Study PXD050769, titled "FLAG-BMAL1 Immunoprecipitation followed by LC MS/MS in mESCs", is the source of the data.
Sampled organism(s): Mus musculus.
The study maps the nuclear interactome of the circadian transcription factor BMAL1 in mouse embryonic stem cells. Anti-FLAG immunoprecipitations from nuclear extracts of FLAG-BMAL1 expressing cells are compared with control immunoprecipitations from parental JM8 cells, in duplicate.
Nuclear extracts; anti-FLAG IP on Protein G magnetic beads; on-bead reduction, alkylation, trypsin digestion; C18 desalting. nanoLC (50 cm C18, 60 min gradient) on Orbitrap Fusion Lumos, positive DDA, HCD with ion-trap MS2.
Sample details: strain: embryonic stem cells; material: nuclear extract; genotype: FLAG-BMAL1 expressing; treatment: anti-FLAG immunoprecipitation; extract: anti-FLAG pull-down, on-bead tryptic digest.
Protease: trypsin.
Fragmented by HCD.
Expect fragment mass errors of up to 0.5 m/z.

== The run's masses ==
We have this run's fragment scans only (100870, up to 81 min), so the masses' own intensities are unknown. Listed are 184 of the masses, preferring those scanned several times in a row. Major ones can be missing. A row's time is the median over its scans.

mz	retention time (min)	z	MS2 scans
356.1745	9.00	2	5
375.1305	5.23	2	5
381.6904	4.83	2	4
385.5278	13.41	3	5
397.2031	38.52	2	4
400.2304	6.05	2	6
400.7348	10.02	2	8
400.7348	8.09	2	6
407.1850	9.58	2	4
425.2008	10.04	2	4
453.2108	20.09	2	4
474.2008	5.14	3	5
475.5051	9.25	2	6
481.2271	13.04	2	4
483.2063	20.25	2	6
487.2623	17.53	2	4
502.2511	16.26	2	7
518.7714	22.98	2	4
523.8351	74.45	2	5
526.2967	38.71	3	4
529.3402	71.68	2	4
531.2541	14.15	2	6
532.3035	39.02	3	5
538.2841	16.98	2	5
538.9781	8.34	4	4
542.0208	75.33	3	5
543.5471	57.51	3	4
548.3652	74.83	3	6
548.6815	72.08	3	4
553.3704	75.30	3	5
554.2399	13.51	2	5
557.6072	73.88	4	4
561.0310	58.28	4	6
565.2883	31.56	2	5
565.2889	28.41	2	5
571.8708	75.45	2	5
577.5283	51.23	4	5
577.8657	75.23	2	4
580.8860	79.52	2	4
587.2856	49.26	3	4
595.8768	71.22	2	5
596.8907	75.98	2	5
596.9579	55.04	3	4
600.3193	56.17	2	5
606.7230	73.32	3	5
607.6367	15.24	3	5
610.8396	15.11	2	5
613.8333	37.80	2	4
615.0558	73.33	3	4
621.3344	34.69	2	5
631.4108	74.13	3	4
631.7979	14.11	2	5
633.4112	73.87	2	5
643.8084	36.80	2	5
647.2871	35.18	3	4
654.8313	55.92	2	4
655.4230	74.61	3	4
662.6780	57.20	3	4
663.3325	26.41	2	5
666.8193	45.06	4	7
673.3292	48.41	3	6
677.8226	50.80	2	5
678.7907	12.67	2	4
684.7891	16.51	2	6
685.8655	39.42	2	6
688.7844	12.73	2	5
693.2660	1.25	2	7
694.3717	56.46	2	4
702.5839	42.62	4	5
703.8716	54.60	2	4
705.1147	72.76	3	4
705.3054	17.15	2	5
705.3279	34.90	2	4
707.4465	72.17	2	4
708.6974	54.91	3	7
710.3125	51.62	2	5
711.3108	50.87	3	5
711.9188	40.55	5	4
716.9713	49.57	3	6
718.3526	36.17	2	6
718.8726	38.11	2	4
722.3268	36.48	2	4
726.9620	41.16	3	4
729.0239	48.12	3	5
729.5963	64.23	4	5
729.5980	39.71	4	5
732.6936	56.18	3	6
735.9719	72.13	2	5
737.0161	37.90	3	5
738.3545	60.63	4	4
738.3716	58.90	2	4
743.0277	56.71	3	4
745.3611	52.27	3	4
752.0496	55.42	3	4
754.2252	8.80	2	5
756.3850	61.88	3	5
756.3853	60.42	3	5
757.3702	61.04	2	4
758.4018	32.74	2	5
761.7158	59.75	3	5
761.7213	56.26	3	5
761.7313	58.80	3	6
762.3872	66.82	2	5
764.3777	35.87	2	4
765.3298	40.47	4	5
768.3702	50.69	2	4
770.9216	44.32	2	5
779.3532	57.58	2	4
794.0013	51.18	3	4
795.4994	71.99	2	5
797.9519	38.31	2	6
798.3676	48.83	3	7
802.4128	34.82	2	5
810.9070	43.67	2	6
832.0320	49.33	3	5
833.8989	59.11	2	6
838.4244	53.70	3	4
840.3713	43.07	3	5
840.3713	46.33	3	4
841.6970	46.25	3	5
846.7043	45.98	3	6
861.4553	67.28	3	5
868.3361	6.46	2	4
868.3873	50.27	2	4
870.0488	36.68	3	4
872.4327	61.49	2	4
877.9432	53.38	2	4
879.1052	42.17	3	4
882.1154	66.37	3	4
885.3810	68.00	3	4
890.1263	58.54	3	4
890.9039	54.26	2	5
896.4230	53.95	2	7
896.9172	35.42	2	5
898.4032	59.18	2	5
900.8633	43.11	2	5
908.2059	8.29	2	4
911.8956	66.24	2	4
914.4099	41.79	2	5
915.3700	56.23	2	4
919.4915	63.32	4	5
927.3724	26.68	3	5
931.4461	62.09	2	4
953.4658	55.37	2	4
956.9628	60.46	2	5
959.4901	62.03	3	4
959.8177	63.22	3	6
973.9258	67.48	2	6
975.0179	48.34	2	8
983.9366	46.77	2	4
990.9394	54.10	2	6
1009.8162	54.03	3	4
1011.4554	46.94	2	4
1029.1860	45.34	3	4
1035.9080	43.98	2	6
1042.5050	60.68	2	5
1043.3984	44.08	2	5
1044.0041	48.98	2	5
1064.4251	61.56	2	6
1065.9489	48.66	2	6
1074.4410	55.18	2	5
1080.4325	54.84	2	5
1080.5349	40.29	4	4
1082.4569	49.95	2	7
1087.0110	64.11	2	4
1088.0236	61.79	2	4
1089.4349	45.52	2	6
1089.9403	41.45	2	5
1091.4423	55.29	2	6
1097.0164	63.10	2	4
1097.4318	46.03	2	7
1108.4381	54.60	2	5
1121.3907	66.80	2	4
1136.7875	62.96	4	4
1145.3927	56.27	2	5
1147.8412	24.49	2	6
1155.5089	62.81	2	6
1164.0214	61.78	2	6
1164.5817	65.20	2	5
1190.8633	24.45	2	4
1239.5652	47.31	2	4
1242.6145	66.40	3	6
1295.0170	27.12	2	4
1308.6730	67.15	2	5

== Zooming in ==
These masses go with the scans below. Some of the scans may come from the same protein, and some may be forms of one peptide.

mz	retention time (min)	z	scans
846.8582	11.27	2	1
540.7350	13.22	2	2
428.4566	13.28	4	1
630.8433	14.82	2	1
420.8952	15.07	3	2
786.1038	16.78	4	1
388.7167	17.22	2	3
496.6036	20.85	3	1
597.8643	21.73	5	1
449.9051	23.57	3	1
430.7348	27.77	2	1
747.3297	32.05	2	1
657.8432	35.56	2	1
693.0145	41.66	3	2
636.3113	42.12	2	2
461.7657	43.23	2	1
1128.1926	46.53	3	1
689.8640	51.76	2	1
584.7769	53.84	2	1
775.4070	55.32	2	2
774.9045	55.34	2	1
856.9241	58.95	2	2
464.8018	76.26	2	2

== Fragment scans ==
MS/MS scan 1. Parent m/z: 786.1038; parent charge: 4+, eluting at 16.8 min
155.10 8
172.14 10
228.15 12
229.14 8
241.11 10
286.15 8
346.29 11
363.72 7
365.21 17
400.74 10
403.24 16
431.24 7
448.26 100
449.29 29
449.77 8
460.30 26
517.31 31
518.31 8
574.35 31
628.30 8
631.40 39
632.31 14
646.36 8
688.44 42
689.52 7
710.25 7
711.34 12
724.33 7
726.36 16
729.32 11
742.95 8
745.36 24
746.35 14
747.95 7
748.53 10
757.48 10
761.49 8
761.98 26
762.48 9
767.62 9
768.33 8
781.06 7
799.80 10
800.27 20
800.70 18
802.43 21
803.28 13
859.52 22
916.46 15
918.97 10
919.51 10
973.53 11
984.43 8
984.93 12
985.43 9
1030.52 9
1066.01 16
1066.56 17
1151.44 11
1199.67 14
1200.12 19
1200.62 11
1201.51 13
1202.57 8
Interpretation: RAHT[Phospho]PTPGIYMGRPTHSGGGGGGGGGGGGGGGGGGR
Estimated confidence: uncertain
Alternative assignments: RAHTPT[Phospho]PGIYMGRPTHSGGGGGGGGGGGGGGGGGGR (outside chance)
Same sequence; the site is what is uncertain.
Annotated peaks for the first candidate: 228.15 [b2]; 346.29 [y4]; 365.21 [b3]; 400.74 [b8-H3PO4^2]; 403.24 [y5]; 448.26 [b4-H3PO4]; 449.29 [b4-H3PO4+i]; 449.77 [b8^2]; 460.30 [y6]; 517.31 [y7]; 574.35 [y8]; 631.40 [y9]; 632.31 [y9+i]; 646.36 [b6-H3PO4]; 688.44 [y10]; 689.52 [y10+i]; 710.25 [b22-H3PO4^3]; 711.34 [y27^3 or b13-H3PO4^2]; 726.36 [b6-H2O]; 745.36 [y11]; 746.35 [y11+i]; 802.43 [y12]; 803.28 [y12+i]; 859.52 [y13]; 916.46 [y14]; 918.97 [y25^2]; 973.53 [y15]; 984.93 [y26^2]; 1030.52 [y16]; 1066.01 [y27^2]; 1151.44 [y29^2]; 1201.51 [y19]; 1202.57 [y19+i]

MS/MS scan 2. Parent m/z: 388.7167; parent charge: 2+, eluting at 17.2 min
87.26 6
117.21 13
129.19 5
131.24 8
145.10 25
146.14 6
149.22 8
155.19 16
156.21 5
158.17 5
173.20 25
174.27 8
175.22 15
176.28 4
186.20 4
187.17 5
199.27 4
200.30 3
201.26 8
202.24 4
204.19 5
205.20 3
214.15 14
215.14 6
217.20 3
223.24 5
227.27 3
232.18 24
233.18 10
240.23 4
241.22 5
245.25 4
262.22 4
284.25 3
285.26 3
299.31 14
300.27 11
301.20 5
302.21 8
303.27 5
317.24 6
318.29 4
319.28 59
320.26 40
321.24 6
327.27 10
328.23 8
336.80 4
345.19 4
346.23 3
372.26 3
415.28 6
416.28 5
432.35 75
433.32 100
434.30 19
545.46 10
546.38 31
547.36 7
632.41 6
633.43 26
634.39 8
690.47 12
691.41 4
Interpretation: SGSIIGSR
Estimated confidence: probable
Alternative assignments: none close
Annotated peaks: 117.21 [a2]; 145.10 [b2]; 158.17 [y1-NH3]; 175.22 [y1]; 204.19 [a3]; 214.15 [b3-H2O]; 232.18 [b3]; 245.25 [y2-NH3]; 262.22 [y2]; 302.21 [y3-NH3]; 319.28 [y3]; 327.27 [b4-H2O]; 415.28 [y4-NH3]; 432.35 [y4]; 545.46 [y5]; 632.41 [y6]

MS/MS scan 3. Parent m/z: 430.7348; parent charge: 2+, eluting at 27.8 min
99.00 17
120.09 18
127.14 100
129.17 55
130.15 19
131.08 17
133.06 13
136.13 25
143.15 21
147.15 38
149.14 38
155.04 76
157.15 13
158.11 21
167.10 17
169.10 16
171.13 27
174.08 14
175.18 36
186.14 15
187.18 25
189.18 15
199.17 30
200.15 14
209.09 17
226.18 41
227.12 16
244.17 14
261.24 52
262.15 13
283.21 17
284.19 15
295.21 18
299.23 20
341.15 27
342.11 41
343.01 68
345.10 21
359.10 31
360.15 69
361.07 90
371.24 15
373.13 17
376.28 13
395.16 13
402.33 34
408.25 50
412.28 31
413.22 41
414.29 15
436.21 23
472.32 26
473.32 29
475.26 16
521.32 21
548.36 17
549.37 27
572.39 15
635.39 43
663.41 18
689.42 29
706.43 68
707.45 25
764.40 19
Interpretation: GPANIFNK
Estimated confidence: secure
Alternative assignments: none close
Annotated peaks: 120.09 [imm F]; 127.14 [a2]; 129.17 [y1-H2O]; 147.15 [y1]; 155.04 [b2]; 226.18 [b3]; 244.17 [y2-NH3]; 261.24 [y2]; 402.33 [y7^2]; 408.25 [y3]; 436.21 [b5-NH3]; 521.32 [y4]; 635.39 [y5]; 689.42 [y6-NH3]; 706.43 [y6]; 707.45 [y6+i]

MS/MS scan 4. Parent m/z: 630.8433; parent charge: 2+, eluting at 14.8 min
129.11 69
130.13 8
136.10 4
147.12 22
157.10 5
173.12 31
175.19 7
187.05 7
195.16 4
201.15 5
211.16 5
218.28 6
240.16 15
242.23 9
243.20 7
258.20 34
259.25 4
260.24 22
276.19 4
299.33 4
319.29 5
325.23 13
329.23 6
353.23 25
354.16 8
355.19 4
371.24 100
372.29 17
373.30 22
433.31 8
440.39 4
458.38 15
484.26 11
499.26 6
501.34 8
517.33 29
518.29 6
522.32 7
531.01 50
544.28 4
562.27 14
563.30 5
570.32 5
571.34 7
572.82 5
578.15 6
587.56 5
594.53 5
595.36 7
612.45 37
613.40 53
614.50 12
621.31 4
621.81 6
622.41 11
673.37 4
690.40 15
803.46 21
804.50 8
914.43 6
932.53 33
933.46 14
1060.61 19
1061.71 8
Interpretation: SLKEIQENTAK
Estimated confidence: secure
Alternative assignments: none close
Annotated peaks: 129.11 [y1-H2O]; 147.12 [y1]; 173.12 [a2]; 218.28 [y2]; 319.29 [y3]; 329.23 [b3]; 433.31 [y4]; 440.39 [b4-H2O]; 458.38 [b4]; 531.01 [y9^2]; 544.28 [y5-H2O]; 562.27 [y5]; 563.30 [y5+i]; 571.34 [b5]; 587.56 [y10^2]; 673.37 [y6-NH3]; 690.40 [y6]; 803.46 [y7]; 804.50 [y7+i]; 932.53 [y8]; 933.46 [y8+i]; 1060.61 [y9]; 1061.71 [y9+i]

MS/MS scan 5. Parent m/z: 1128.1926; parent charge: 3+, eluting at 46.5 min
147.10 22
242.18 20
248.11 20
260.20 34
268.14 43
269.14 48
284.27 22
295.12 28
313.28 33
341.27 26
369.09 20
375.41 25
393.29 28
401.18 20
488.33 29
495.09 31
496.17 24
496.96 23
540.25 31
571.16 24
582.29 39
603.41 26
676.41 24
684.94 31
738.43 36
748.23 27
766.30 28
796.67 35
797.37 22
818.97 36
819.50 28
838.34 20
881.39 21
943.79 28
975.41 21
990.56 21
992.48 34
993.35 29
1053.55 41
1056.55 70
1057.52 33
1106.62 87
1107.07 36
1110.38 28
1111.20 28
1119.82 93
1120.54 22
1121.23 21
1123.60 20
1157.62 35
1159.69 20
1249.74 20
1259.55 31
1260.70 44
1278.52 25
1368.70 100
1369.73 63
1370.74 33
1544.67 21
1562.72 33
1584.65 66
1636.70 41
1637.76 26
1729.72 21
Interpretation: NQDHSPSPEPSTPTSPSPGNPNTPENLDLDLK
Estimated confidence: secure
Alternative assignments: none close
Annotated peaks: 147.10 [y1]; 242.18 [y2-H2O]; 248.11 [b4^2]; 260.20 [y2]; 375.41 [y3]; 488.33 [y4]; 495.09 [b4]; 582.29 [b5]; 603.41 [y5]; 684.94 [y12^2]; 738.43 [b14^2]; 748.23 [b7-H2O]; 766.30 [b7]; 818.97 [y15^2]; 975.41 [b9-NH3]; 992.48 [b9]; 1053.55 [y20^2]; 1056.55 [y9]; 1057.52 [y9+i]; 1157.62 [y10]; 1259.55 [b12-H2O]; 1260.70 [y24^2]; 1368.70 [y12]; 1369.73 [y12+i]; 1544.67 [b15-H2O]; 1636.70 [y15]; 1637.76 [y15+i]; 1729.72 [b17-NH3]

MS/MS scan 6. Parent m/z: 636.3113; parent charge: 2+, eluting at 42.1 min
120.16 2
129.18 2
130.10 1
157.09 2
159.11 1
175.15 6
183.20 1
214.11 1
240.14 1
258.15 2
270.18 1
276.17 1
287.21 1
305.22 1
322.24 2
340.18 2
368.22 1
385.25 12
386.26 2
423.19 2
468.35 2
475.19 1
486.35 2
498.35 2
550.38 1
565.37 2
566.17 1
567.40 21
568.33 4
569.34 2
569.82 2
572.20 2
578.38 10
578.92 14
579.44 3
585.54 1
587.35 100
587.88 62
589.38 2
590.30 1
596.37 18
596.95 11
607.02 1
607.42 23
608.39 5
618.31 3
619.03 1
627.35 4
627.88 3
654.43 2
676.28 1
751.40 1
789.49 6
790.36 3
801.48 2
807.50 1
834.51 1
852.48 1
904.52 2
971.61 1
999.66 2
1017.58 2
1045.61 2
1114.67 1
Interpretation: no peptide assigned

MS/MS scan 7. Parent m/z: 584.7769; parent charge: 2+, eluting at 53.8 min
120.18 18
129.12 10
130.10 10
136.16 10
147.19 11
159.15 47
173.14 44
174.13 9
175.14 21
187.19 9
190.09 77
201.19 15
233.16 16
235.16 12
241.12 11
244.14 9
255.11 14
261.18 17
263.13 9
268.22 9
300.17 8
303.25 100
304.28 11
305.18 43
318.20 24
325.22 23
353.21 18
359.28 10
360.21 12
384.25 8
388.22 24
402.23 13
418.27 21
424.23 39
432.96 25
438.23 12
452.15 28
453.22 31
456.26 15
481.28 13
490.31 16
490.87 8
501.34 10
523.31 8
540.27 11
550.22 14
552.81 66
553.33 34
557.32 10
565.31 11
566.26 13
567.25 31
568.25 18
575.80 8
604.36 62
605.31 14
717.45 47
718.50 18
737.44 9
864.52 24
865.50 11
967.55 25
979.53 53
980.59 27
Interpretation: [Acetyl]-M[Oxidation]DFLWDKR
Estimated confidence: secure
Alternative assignments: none close
Annotated peaks: 120.18 [imm F]; 159.15 [imm W]; 175.14 [y1]; 190.09 [b1]; 303.25 [y2]; 305.18 [b2]; 359.28 [y5^2]; 418.27 [y3]; 424.23 [a3]; 432.96 [y6^2]; 452.15 [b3]; 490.31 [y7^2]; 565.31 [b4]; 575.80 [prec-H2O^2]; 604.36 [y4]; 605.31 [y4+i]; 717.45 [y5]; 718.50 [y5+i]; 864.52 [y6]; 865.50 [y6+i]; 979.53 [y7]; 980.59 [y7+i]

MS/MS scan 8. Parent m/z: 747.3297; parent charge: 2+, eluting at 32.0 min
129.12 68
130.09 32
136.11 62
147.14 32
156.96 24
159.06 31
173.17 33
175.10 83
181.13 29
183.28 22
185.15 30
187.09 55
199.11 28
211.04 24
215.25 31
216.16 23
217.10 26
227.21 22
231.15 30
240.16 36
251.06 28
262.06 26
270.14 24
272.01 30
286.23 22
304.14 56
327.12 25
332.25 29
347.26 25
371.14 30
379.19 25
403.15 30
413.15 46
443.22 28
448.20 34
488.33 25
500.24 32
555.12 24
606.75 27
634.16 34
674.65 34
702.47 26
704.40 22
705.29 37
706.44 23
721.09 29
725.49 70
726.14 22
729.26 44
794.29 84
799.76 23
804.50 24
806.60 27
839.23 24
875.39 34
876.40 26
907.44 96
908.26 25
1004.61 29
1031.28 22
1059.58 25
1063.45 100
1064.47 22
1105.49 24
Interpretation: ESDVGVLC[Carbamidomethyl]TNDER
Estimated confidence: secure
Alternative assignments: none close
Annotated peaks: 175.10 [y1]; 199.11 [b2-H2O]; 217.10 [b2]; 286.23 [y2-H2O]; 304.14 [y2 or a3]; 403.15 [a4]; 413.15 [b4-H2O]; 634.16 [y5]; 794.29 [y6]; 907.44 [y7]; 908.26 [y7+i]; 1063.45 [y9]; 1064.47 [y9+i]

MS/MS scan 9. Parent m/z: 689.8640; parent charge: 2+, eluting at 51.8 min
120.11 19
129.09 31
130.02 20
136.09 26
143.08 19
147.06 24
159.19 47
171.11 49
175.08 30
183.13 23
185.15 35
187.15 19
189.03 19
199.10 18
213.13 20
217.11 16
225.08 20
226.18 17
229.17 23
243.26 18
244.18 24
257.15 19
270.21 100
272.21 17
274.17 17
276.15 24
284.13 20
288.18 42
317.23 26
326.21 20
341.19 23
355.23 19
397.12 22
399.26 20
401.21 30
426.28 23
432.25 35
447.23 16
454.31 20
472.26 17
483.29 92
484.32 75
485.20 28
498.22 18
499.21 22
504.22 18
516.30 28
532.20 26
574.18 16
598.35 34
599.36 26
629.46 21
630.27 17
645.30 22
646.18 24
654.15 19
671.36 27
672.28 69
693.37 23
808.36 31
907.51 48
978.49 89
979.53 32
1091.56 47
Interpretation: STVLAVDNFN[Deamidated]GIK
Estimated confidence: secure
Alternative assignments: none close
Annotated peaks: 120.11 [imm F]; 129.09 [y1-H2O]; 147.06 [y1]; 171.11 [b2-H2O]; 189.03 [b2]; 270.21 [b3-H2O]; 288.18 [b3]; 317.23 [y3]; 401.21 [b4]; 432.25 [y4]; 454.31 [b5-H2O]; 472.26 [b5]; 693.37 [y6]; 808.36 [y7]; 907.51 [y8]; 978.49 [y9]; 979.53 [y9+i]; 1091.56 [y10]

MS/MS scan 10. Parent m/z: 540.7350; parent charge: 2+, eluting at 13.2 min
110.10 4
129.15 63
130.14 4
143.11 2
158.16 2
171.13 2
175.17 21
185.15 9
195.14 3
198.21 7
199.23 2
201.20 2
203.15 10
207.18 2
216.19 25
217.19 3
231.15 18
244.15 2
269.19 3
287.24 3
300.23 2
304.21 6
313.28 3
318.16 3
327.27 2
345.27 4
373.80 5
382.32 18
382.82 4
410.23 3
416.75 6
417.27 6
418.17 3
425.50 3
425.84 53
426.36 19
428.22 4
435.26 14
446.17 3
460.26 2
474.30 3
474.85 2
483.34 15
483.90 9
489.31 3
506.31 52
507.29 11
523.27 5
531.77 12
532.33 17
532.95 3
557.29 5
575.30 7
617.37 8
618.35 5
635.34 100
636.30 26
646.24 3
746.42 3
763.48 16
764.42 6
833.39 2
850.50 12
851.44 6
Interpretation: DDSKEAMER
Estimated confidence: secure
Alternative assignments: none close
Annotated peaks: 158.16 [y1-NH3]; 175.17 [y1]; 203.15 [a2]; 231.15 [b2]; 287.24 [y2-NH3]; 300.23 [b3-H2O]; 304.21 [y2]; 318.16 [b3]; 382.32 [y6^2]; 425.84 [y7^2]; 428.22 [b4-H2O]; 435.26 [y3]; 446.17 [b4]; 483.34 [y8^2]; 489.31 [y4-NH3]; 506.31 [y4]; 507.29 [y4+i]; 531.77 [prec-H2O^2]; 557.29 [b5-H2O]; 575.30 [b5]; 617.37 [y5-H2O]; 635.34 [y5]; 636.30 [y5+i]; 646.24 [b6]; 746.42 [y6-NH3]; 763.48 [y6]; 764.42 [y6+i]; 850.50 [y7]; 851.44 [y7+i]

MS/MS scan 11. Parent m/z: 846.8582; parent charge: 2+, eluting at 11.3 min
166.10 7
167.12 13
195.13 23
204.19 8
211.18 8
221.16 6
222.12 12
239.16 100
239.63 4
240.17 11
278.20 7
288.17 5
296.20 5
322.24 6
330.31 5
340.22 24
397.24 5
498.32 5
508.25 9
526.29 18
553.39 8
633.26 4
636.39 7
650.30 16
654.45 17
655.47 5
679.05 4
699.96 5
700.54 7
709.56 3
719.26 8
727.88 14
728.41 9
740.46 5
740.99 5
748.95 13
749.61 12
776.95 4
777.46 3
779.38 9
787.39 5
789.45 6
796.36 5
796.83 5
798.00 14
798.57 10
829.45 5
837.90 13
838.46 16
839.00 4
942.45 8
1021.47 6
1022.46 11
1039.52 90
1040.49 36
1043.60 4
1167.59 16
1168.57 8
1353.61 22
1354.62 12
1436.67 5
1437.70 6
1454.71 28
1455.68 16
Interpretation: THTGEKPYEC[Carbamidomethyl]NHYG
Estimated confidence: secure
Alternative assignments: none close
Annotated peaks: 211.18 [a2]; 222.12 [y2-NH3 or b2-NH3]; 239.16 [y2 or b2]; 322.24 [b3-H2O]; 340.22 [b3]; 397.24 [b4]; 498.32 [a5]; 508.25 [b5-H2O]; 526.29 [b5]; 633.26 [y5-NH3]; 636.39 [b6-H2O]; 650.30 [y5]; 654.45 [b6]; 655.47 [b6+i]; 727.88 [y12^2 or b12^2]; 779.38 [y6]; 787.39 [y13-H2O^2]; 796.36 [y13^2]; 837.90 [prec-H2O^2]; 942.45 [y7]; 1021.47 [y8-H2O]; 1022.46 [y8-NH3]; 1039.52 [y8]; 1040.49 [y8+i]; 1043.60 [b9]; 1167.59 [y9]; 1168.57 [y9+i]; 1353.61 [y11]; 1354.62 [y11+i]; 1454.71 [y12 or b12]

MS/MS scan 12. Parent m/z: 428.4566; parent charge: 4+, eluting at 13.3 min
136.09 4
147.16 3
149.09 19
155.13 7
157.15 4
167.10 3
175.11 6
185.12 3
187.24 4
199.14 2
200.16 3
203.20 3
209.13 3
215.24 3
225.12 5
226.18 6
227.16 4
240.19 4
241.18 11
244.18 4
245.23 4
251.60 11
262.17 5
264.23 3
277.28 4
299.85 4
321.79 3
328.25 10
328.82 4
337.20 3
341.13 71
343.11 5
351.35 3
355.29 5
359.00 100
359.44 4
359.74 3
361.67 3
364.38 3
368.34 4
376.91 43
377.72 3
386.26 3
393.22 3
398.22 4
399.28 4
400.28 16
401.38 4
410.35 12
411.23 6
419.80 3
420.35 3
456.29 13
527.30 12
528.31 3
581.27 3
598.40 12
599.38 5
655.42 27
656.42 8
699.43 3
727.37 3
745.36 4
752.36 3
Interpretation: EKDQDELTPGAAGHSR
Estimated confidence: secure
Alternative assignments: none close
Annotated peaks: 157.15 [y1-H2O]; 175.11 [y1]; 240.19 [b2-H2O]; 241.18 [b2-NH3]; 244.18 [y2-H2O]; 251.60 [y8^3 or b4^2]; 262.17 [y2]; 328.25 [y7^2]; 376.91 [y8^2]; 456.29 [y4]; 527.30 [y5]; 528.31 [y5+i]; 598.40 [y6]; 599.38 [y6+i]; 655.42 [y7]; 656.42 [y7+i]; 745.36 [b6]; 752.36 [y8]

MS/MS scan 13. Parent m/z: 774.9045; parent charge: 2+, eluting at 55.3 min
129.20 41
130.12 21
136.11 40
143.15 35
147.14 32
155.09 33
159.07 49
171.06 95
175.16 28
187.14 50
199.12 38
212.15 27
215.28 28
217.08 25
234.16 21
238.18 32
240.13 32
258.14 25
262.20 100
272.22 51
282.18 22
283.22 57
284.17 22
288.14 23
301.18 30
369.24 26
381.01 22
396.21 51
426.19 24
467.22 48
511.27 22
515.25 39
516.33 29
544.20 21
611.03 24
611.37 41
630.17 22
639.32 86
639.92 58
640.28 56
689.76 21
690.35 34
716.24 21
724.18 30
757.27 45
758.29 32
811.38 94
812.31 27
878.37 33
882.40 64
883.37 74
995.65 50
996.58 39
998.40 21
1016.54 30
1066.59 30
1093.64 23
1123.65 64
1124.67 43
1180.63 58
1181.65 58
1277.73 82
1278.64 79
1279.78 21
Interpretation: VATPGGALASISFDSR
Estimated confidence: secure
Alternative assignments: none close
Annotated peaks: 143.15 [a2]; 171.06 [b2]; 175.16 [y1]; 262.20 [y2]; 272.22 [b3]; 369.24 [b4]; 426.19 [b5]; 611.37 [y5]; 639.32 [y13^2]; 689.76 [y14^2]; 811.38 [y7]; 812.31 [y7+i]; 882.40 [y8]; 995.65 [y9]; 996.58 [y9+i]; 1066.59 [y10]; 1123.65 [y11]; 1124.67 [y11+i]; 1180.63 [y12]; 1277.73 [y13]; 1278.64 [y13+i]

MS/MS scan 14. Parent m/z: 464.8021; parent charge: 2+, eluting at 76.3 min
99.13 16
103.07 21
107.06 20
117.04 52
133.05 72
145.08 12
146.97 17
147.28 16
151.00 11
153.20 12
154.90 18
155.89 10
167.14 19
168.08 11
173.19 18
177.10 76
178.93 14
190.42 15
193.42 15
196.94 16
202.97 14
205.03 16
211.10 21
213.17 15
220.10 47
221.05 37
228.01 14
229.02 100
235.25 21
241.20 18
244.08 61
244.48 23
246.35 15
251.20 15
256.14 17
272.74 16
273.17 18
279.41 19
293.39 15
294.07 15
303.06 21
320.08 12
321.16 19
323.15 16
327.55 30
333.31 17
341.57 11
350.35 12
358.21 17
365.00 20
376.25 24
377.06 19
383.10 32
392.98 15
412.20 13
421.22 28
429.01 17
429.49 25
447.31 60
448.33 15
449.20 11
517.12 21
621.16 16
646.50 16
Interpretation: no reliable match

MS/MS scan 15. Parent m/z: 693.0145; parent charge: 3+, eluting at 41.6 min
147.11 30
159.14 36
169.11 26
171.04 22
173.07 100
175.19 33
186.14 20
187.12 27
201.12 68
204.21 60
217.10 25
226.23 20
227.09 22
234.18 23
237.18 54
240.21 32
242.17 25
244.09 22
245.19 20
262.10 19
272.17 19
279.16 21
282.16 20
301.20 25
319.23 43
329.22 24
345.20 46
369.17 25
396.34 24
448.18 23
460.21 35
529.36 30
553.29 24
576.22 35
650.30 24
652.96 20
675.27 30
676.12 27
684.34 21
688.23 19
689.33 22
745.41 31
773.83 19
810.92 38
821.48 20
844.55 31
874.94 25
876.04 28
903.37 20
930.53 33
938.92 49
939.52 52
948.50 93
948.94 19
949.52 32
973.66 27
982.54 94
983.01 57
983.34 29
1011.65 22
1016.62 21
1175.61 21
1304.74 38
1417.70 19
Interpretation: ISGAEDSIENIGTTIKEN[Deamidated]GK
Estimated confidence: secure
Alternative assignments: none close
Annotated peaks: 147.11 [y1]; 173.07 [a2]; 186.14 [y2-H2O]; 187.12 [y2-NH3]; 201.12 [b2]; 204.21 [y2]; 240.21 [b3-H2O]; 301.20 [y3-H2O or a4]; 319.23 [y3]; 329.22 [b4]; 345.20 [y6^2]; 448.18 [y4]; 576.22 [y5]; 652.96 [y12^2]; 689.33 [y6]; 874.94 [y16^2]; 938.92 [y18^2]; 948.50 [y9]; 973.66 [y19-H2O^2]; 982.54 [y19^2]; 1016.62 [b10]; 1175.61 [y11]; 1304.74 [y12]; 1417.70 [y13]

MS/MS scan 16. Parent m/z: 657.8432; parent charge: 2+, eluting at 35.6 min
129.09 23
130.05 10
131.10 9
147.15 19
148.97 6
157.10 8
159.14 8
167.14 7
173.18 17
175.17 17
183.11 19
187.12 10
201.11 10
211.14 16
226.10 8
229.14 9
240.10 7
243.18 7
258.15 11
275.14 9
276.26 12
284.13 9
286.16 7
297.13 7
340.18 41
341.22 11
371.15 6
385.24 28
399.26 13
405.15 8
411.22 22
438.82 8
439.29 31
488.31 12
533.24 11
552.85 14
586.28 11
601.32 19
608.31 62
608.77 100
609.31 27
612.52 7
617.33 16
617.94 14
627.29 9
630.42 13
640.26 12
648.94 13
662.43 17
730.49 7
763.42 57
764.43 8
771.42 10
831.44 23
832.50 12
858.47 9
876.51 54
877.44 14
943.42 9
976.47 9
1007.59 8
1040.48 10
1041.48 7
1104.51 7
Interpretation: [Gln->pyro-Glu]-QVEVLTEKEEK
Estimated confidence: secure
Alternative assignments: none close
Annotated peaks: 129.09 [y1-H2O]; 147.15 [y1]; 183.11 [a2]; 211.14 [b2]; 258.15 [y2-H2O]; 276.26 [y2]; 340.18 [b3]; 405.15 [y3]; 411.22 [a4]; 438.82 [y7^2]; 439.29 [b4]; 488.31 [y8^2]; 533.24 [y4]; 552.85 [y9^2]; 648.94 [prec-H2O^2]; 662.43 [y5]; 763.42 [y6]; 858.47 [y7-H2O]; 876.51 [y7]; 877.44 [y7+i]; 1104.51 [y9]

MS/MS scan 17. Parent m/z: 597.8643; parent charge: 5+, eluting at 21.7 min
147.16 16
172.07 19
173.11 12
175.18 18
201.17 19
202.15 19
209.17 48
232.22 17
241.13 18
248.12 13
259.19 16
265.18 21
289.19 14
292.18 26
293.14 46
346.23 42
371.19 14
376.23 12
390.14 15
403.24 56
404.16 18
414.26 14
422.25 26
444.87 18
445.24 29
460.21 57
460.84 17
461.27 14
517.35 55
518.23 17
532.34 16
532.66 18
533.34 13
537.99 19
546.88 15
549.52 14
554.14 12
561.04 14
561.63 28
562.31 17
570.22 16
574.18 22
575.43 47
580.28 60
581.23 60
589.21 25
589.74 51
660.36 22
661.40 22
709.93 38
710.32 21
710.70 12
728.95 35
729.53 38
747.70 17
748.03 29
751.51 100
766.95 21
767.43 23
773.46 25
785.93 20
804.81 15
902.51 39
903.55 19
Interpretation: AHT[Phospho]PTPGIYMGRPTHSGGGGGGGGGGGGGGGGGGR
Estimated confidence: probable
Alternative assignments: AHTPT[Phospho]PGIYMGRPTHSGGGGGGGGGGGGGGGGGGR (outside chance)
Same sequence; the site is what is uncertain.
Annotated peaks for the first candidate: 175.18 [y1]; 202.15 [y5^2]; 209.17 [b2]; 232.22 [y2]; 259.19 [y7^2]; 289.19 [y3]; 292.18 [b3-H3PO4]; 346.23 [y4]; 390.14 [b3]; 403.24 [y5]; 404.16 [y5+i]; 460.21 [y6]; 460.84 [b9-H3PO4^2]; 517.35 [y7]; 518.23 [y7+i]; 570.22 [b5-H2O]; 574.18 [y8]; 575.43 [b10^2]; 709.93 [b22^3]; 728.95 [b23^3]

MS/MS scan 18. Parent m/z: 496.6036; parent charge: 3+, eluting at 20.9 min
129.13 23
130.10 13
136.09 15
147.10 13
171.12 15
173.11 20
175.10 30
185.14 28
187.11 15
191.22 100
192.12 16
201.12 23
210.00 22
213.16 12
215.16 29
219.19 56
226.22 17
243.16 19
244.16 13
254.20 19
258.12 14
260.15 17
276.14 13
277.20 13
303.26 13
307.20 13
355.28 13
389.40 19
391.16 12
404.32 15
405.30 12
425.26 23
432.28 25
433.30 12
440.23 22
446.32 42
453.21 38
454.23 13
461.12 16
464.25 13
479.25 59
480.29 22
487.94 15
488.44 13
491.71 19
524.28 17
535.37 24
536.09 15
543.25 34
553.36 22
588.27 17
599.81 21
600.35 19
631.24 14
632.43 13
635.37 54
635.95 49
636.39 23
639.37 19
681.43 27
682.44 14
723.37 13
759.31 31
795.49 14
Interpretation: AFAESSTLQIHKR
Estimated confidence: secure
Alternative assignments: none close
Annotated peaks: 175.10 [y1]; 191.22 [a2]; 201.12 [b2-H2O]; 219.19 [b2]; 303.26 [y2]; 391.16 [a4]; 404.32 [b8^2]; 440.23 [y3]; 491.71 [y8^2]; 535.37 [y9^2 or y4-H2O]; 553.36 [y4]; 599.81 [y10^2]; 635.37 [y11^2]; 681.43 [y5]; 682.44 [y5+i]

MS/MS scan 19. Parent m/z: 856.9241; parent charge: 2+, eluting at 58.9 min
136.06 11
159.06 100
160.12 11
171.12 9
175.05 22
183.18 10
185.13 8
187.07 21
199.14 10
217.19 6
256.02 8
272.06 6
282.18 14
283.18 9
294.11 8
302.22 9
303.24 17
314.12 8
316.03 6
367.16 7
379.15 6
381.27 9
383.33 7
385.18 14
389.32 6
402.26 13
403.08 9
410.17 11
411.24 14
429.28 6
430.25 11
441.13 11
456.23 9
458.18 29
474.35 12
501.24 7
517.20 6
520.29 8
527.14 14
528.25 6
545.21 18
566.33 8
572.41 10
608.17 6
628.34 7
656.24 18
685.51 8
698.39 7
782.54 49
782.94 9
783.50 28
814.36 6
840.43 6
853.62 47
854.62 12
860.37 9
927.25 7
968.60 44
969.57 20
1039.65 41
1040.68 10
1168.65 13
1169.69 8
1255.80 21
Interpretation: C[Carbamidomethyl]Q[Ammonia-loss]WSEADAPLAVVKR
Estimated confidence: favoured
Alternative assignments: none close
Annotated peaks: 159.06 [imm W]; 175.05 [y1]; 272.06 [b2]; 303.24 [y2]; 385.18 [y3-NH3]; 402.26 [y3]; 430.25 [a3]; 441.13 [b3-NH3]; 458.18 [b3]; 501.24 [y4]; 517.20 [a4]; 520.29 [y10^2]; 527.14 [b4-H2O]; 545.21 [b4]; 572.41 [y5]; 628.34 [y12^2]; 656.24 [b5-H2O]; 685.51 [y6]; 782.54 [y7]; 853.62 [y8]; 854.62 [y8+i]; 860.37 [b7]; 968.60 [y9]; 969.57 [y9+i]; 1039.65 [y10]; 1040.68 [y10+i]; 1168.65 [y11]; 1169.69 [y11+i]; 1255.80 [y12]

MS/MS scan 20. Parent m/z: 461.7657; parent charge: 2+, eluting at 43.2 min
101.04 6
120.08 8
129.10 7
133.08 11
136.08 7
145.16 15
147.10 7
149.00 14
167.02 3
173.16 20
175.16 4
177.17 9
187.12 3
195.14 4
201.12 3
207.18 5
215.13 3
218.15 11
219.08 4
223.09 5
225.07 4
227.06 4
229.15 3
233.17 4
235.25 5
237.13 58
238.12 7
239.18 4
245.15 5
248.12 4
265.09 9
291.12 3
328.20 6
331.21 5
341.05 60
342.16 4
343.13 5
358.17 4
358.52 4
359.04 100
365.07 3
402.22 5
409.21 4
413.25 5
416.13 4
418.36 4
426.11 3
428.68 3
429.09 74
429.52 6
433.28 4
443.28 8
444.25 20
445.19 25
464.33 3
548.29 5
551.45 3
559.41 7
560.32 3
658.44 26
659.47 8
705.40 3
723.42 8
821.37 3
Interpretation: TYVDLLAK
Estimated confidence: secure
Alternative assignments: none close
Annotated peaks: 129.10 [y1-H2O]; 136.08 [imm Y]; 147.10 [y1]; 201.12 [y2-NH3]; 218.15 [y2]; 237.13 [a2]; 265.09 [b2]; 331.21 [y3]; 444.25 [y4]; 559.41 [y5]; 560.32 [y5+i]; 658.44 [y6]; 659.47 [y6+i]; 705.40 [b6]

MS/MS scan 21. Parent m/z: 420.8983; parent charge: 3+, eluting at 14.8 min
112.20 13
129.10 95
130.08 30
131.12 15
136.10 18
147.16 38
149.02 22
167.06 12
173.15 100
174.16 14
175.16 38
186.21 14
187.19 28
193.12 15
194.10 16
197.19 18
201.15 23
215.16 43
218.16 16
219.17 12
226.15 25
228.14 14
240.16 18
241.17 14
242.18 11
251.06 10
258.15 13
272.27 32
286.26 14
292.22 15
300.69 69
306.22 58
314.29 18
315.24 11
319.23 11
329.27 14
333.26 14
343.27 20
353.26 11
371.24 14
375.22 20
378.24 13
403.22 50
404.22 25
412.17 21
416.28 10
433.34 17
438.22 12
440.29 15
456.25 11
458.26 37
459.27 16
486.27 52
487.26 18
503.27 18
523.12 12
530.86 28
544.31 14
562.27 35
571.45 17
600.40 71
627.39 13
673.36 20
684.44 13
The same neutral mass as scan 4, in a different charge state and at about the same time. Recurring here: that scan's b4, b5, y1, y2, y3, y4, y5 and y9^2.
Interpretation: SLKEIQENTAK
Estimated confidence: secure
Alternative assignments: none close
Annotated peaks: 129.10 [y1-H2O]; 147.16 [y1]; 173.15 [a2]; 201.15 [b2]; 218.16 [y2]; 286.26 [b5^2]; 319.23 [y3]; 329.27 [b3]; 433.34 [y4]; 440.29 [b4-H2O]; 458.26 [b4]; 530.86 [y9^2]; 562.27 [y5]; 571.45 [b5]

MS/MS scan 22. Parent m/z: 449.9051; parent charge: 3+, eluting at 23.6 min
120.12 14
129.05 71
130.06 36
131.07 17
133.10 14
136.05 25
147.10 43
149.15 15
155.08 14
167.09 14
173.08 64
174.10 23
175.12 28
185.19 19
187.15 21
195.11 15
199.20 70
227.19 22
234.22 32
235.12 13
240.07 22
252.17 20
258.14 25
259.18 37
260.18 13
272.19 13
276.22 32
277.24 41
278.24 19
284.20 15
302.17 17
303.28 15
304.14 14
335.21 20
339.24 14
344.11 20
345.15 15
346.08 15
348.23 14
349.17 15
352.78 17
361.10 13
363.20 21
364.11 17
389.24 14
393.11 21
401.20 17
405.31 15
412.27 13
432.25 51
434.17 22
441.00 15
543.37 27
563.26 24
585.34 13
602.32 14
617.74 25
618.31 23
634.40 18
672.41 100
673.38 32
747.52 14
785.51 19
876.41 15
Interpretation: LTEKELAEAESK
Estimated confidence: secure
Alternative assignments: none close
Annotated peaks: 129.05 [y1-H2O]; 147.10 [y1]; 187.15 [a2]; 234.22 [y2]; 344.11 [b3]; 363.20 [y3]; 434.17 [y4]; 563.26 [y5]; 617.74 [y11^2]; 634.40 [y6]; 785.51 [b7]; 876.41 [y8]

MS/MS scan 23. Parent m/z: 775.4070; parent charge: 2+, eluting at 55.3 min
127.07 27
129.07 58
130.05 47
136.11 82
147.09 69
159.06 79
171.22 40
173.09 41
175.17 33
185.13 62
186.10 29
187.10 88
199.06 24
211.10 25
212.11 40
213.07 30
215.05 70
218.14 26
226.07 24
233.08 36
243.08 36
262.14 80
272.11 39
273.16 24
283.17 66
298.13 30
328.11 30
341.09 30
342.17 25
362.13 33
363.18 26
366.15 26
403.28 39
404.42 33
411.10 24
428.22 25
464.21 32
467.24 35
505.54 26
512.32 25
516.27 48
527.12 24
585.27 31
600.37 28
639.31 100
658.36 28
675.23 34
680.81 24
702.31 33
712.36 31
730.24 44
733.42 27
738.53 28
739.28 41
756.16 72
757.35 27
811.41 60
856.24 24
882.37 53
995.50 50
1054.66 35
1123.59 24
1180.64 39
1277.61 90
Interpretation: VATPGGALASISFDSR at M+1
Estimated confidence: secure
Alternative assignments: none close
Annotated peaks: 171.22 [b2]; 175.17 [y1]; 262.14 [y2]; 272.11 [b3]; 639.31 [y13^2]; 680.81 [y14-H2O^2]; 738.53 [b9]; 811.41 [y7]; 882.37 [y8]; 995.50 [y9]; 1123.59 [y11]; 1180.64 [y12]; 1277.61 [y13]

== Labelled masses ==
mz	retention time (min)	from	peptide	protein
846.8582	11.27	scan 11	THTGEKPYEC[Carbamidomethyl]NHYG	Zfp968
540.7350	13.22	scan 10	DDSKEAMER	Tra2a
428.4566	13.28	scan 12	EKDQDELTPGAAGHSR	Safb2
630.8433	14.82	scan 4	SLKEIQENTAK	LINE-1 retrotransposable element ORF1 protein (O08905)
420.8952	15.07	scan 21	SLKEIQENTAK	LINE-1 retrotransposable element ORF1 protein (O08905)
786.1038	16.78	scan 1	RAHT[Phospho]PTPGIYMGRPTHSGGGGGGGGGGGGGGGGGGR (site uncertain)	a variant or close relative of Tra2a
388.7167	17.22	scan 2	SGSIIGSR	-
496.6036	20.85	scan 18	AFAESSTLQIHKR	Zfp968
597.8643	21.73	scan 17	AHT[Phospho]PTPGIYMGRPTHSGGGGGGGGGGGGGGGGGGR (site uncertain)	a variant or close relative of Tra2a
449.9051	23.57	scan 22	LTEKELAEAESK	BC022960 protein (Q8R1X0)
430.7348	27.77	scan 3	GPANIFNK	LINE-1 retrotransposable element ORF1 protein (O08905)
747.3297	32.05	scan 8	ESDVGVLC[Carbamidomethyl]TNDER	Ice2
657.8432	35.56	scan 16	[Gln->pyro-Glu]-QVEVLTEKEEK	LINE-1 retrotransposable element ORF1 protein (O08905)
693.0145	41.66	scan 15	ISGAEDSIENIGTTIKEN[Deamidated]GK	LINE-1 retrotransposable element ORF1 protein (O08905)
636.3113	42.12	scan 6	unknown	-
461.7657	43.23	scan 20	TYVDLLAK	Ice2
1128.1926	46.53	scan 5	NQDHSPSPEPSTPTSPSPGNPNTPENLDLDLK	LINE-1 retrotransposable element ORF1 protein (O08905)
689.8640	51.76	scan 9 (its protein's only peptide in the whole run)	STVLAVDNFN[Deamidated]GIK	Rbmx2 (rests on one peptide)
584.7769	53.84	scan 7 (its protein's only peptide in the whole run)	[Acetyl]-M[Oxidation]DFLWDKR	Clk2 (rests on one peptide)
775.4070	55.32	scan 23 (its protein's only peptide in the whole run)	VATPGGALASISFDSR at M+1	Chtop (rests on one peptide)
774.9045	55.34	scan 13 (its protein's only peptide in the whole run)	VATPGGALASISFDSR	Chtop (rests on one peptide)
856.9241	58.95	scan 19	C[Carbamidomethyl]Q[Ammonia-loss]WSEADAPLAVVKR (uncertain)	Safb2 (or a close relative), if the peptide is right
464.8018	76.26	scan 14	unknown	-

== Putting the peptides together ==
- Scans 1, 10 and 17: 3 peptides of Transformer-2 protein homolog alpha (Tra2a, Q6PFR5) or of its close relatives.
- Scans 3, 4, 5, 15, 16 and 21: 5 peptides of LINE-1 retrotransposable element ORF1 protein (O08905). These scans cover residues 26-57, 74-84, 99-109, 167-186 and 222-229 of its 384 residues.
- Scans 8 and 20: 2 peptides of Little elongation complex subunit 2 (Ice2, Q3UZ18). These scans cover residues 103-110 and 545-557 of its 988 residues.
- Scans 11 and 18: 2 peptides of Zinc finger protein 966 (Zfp968, A2ART2). These scans cover residues 143-156 and 158-170 of its 485 residues.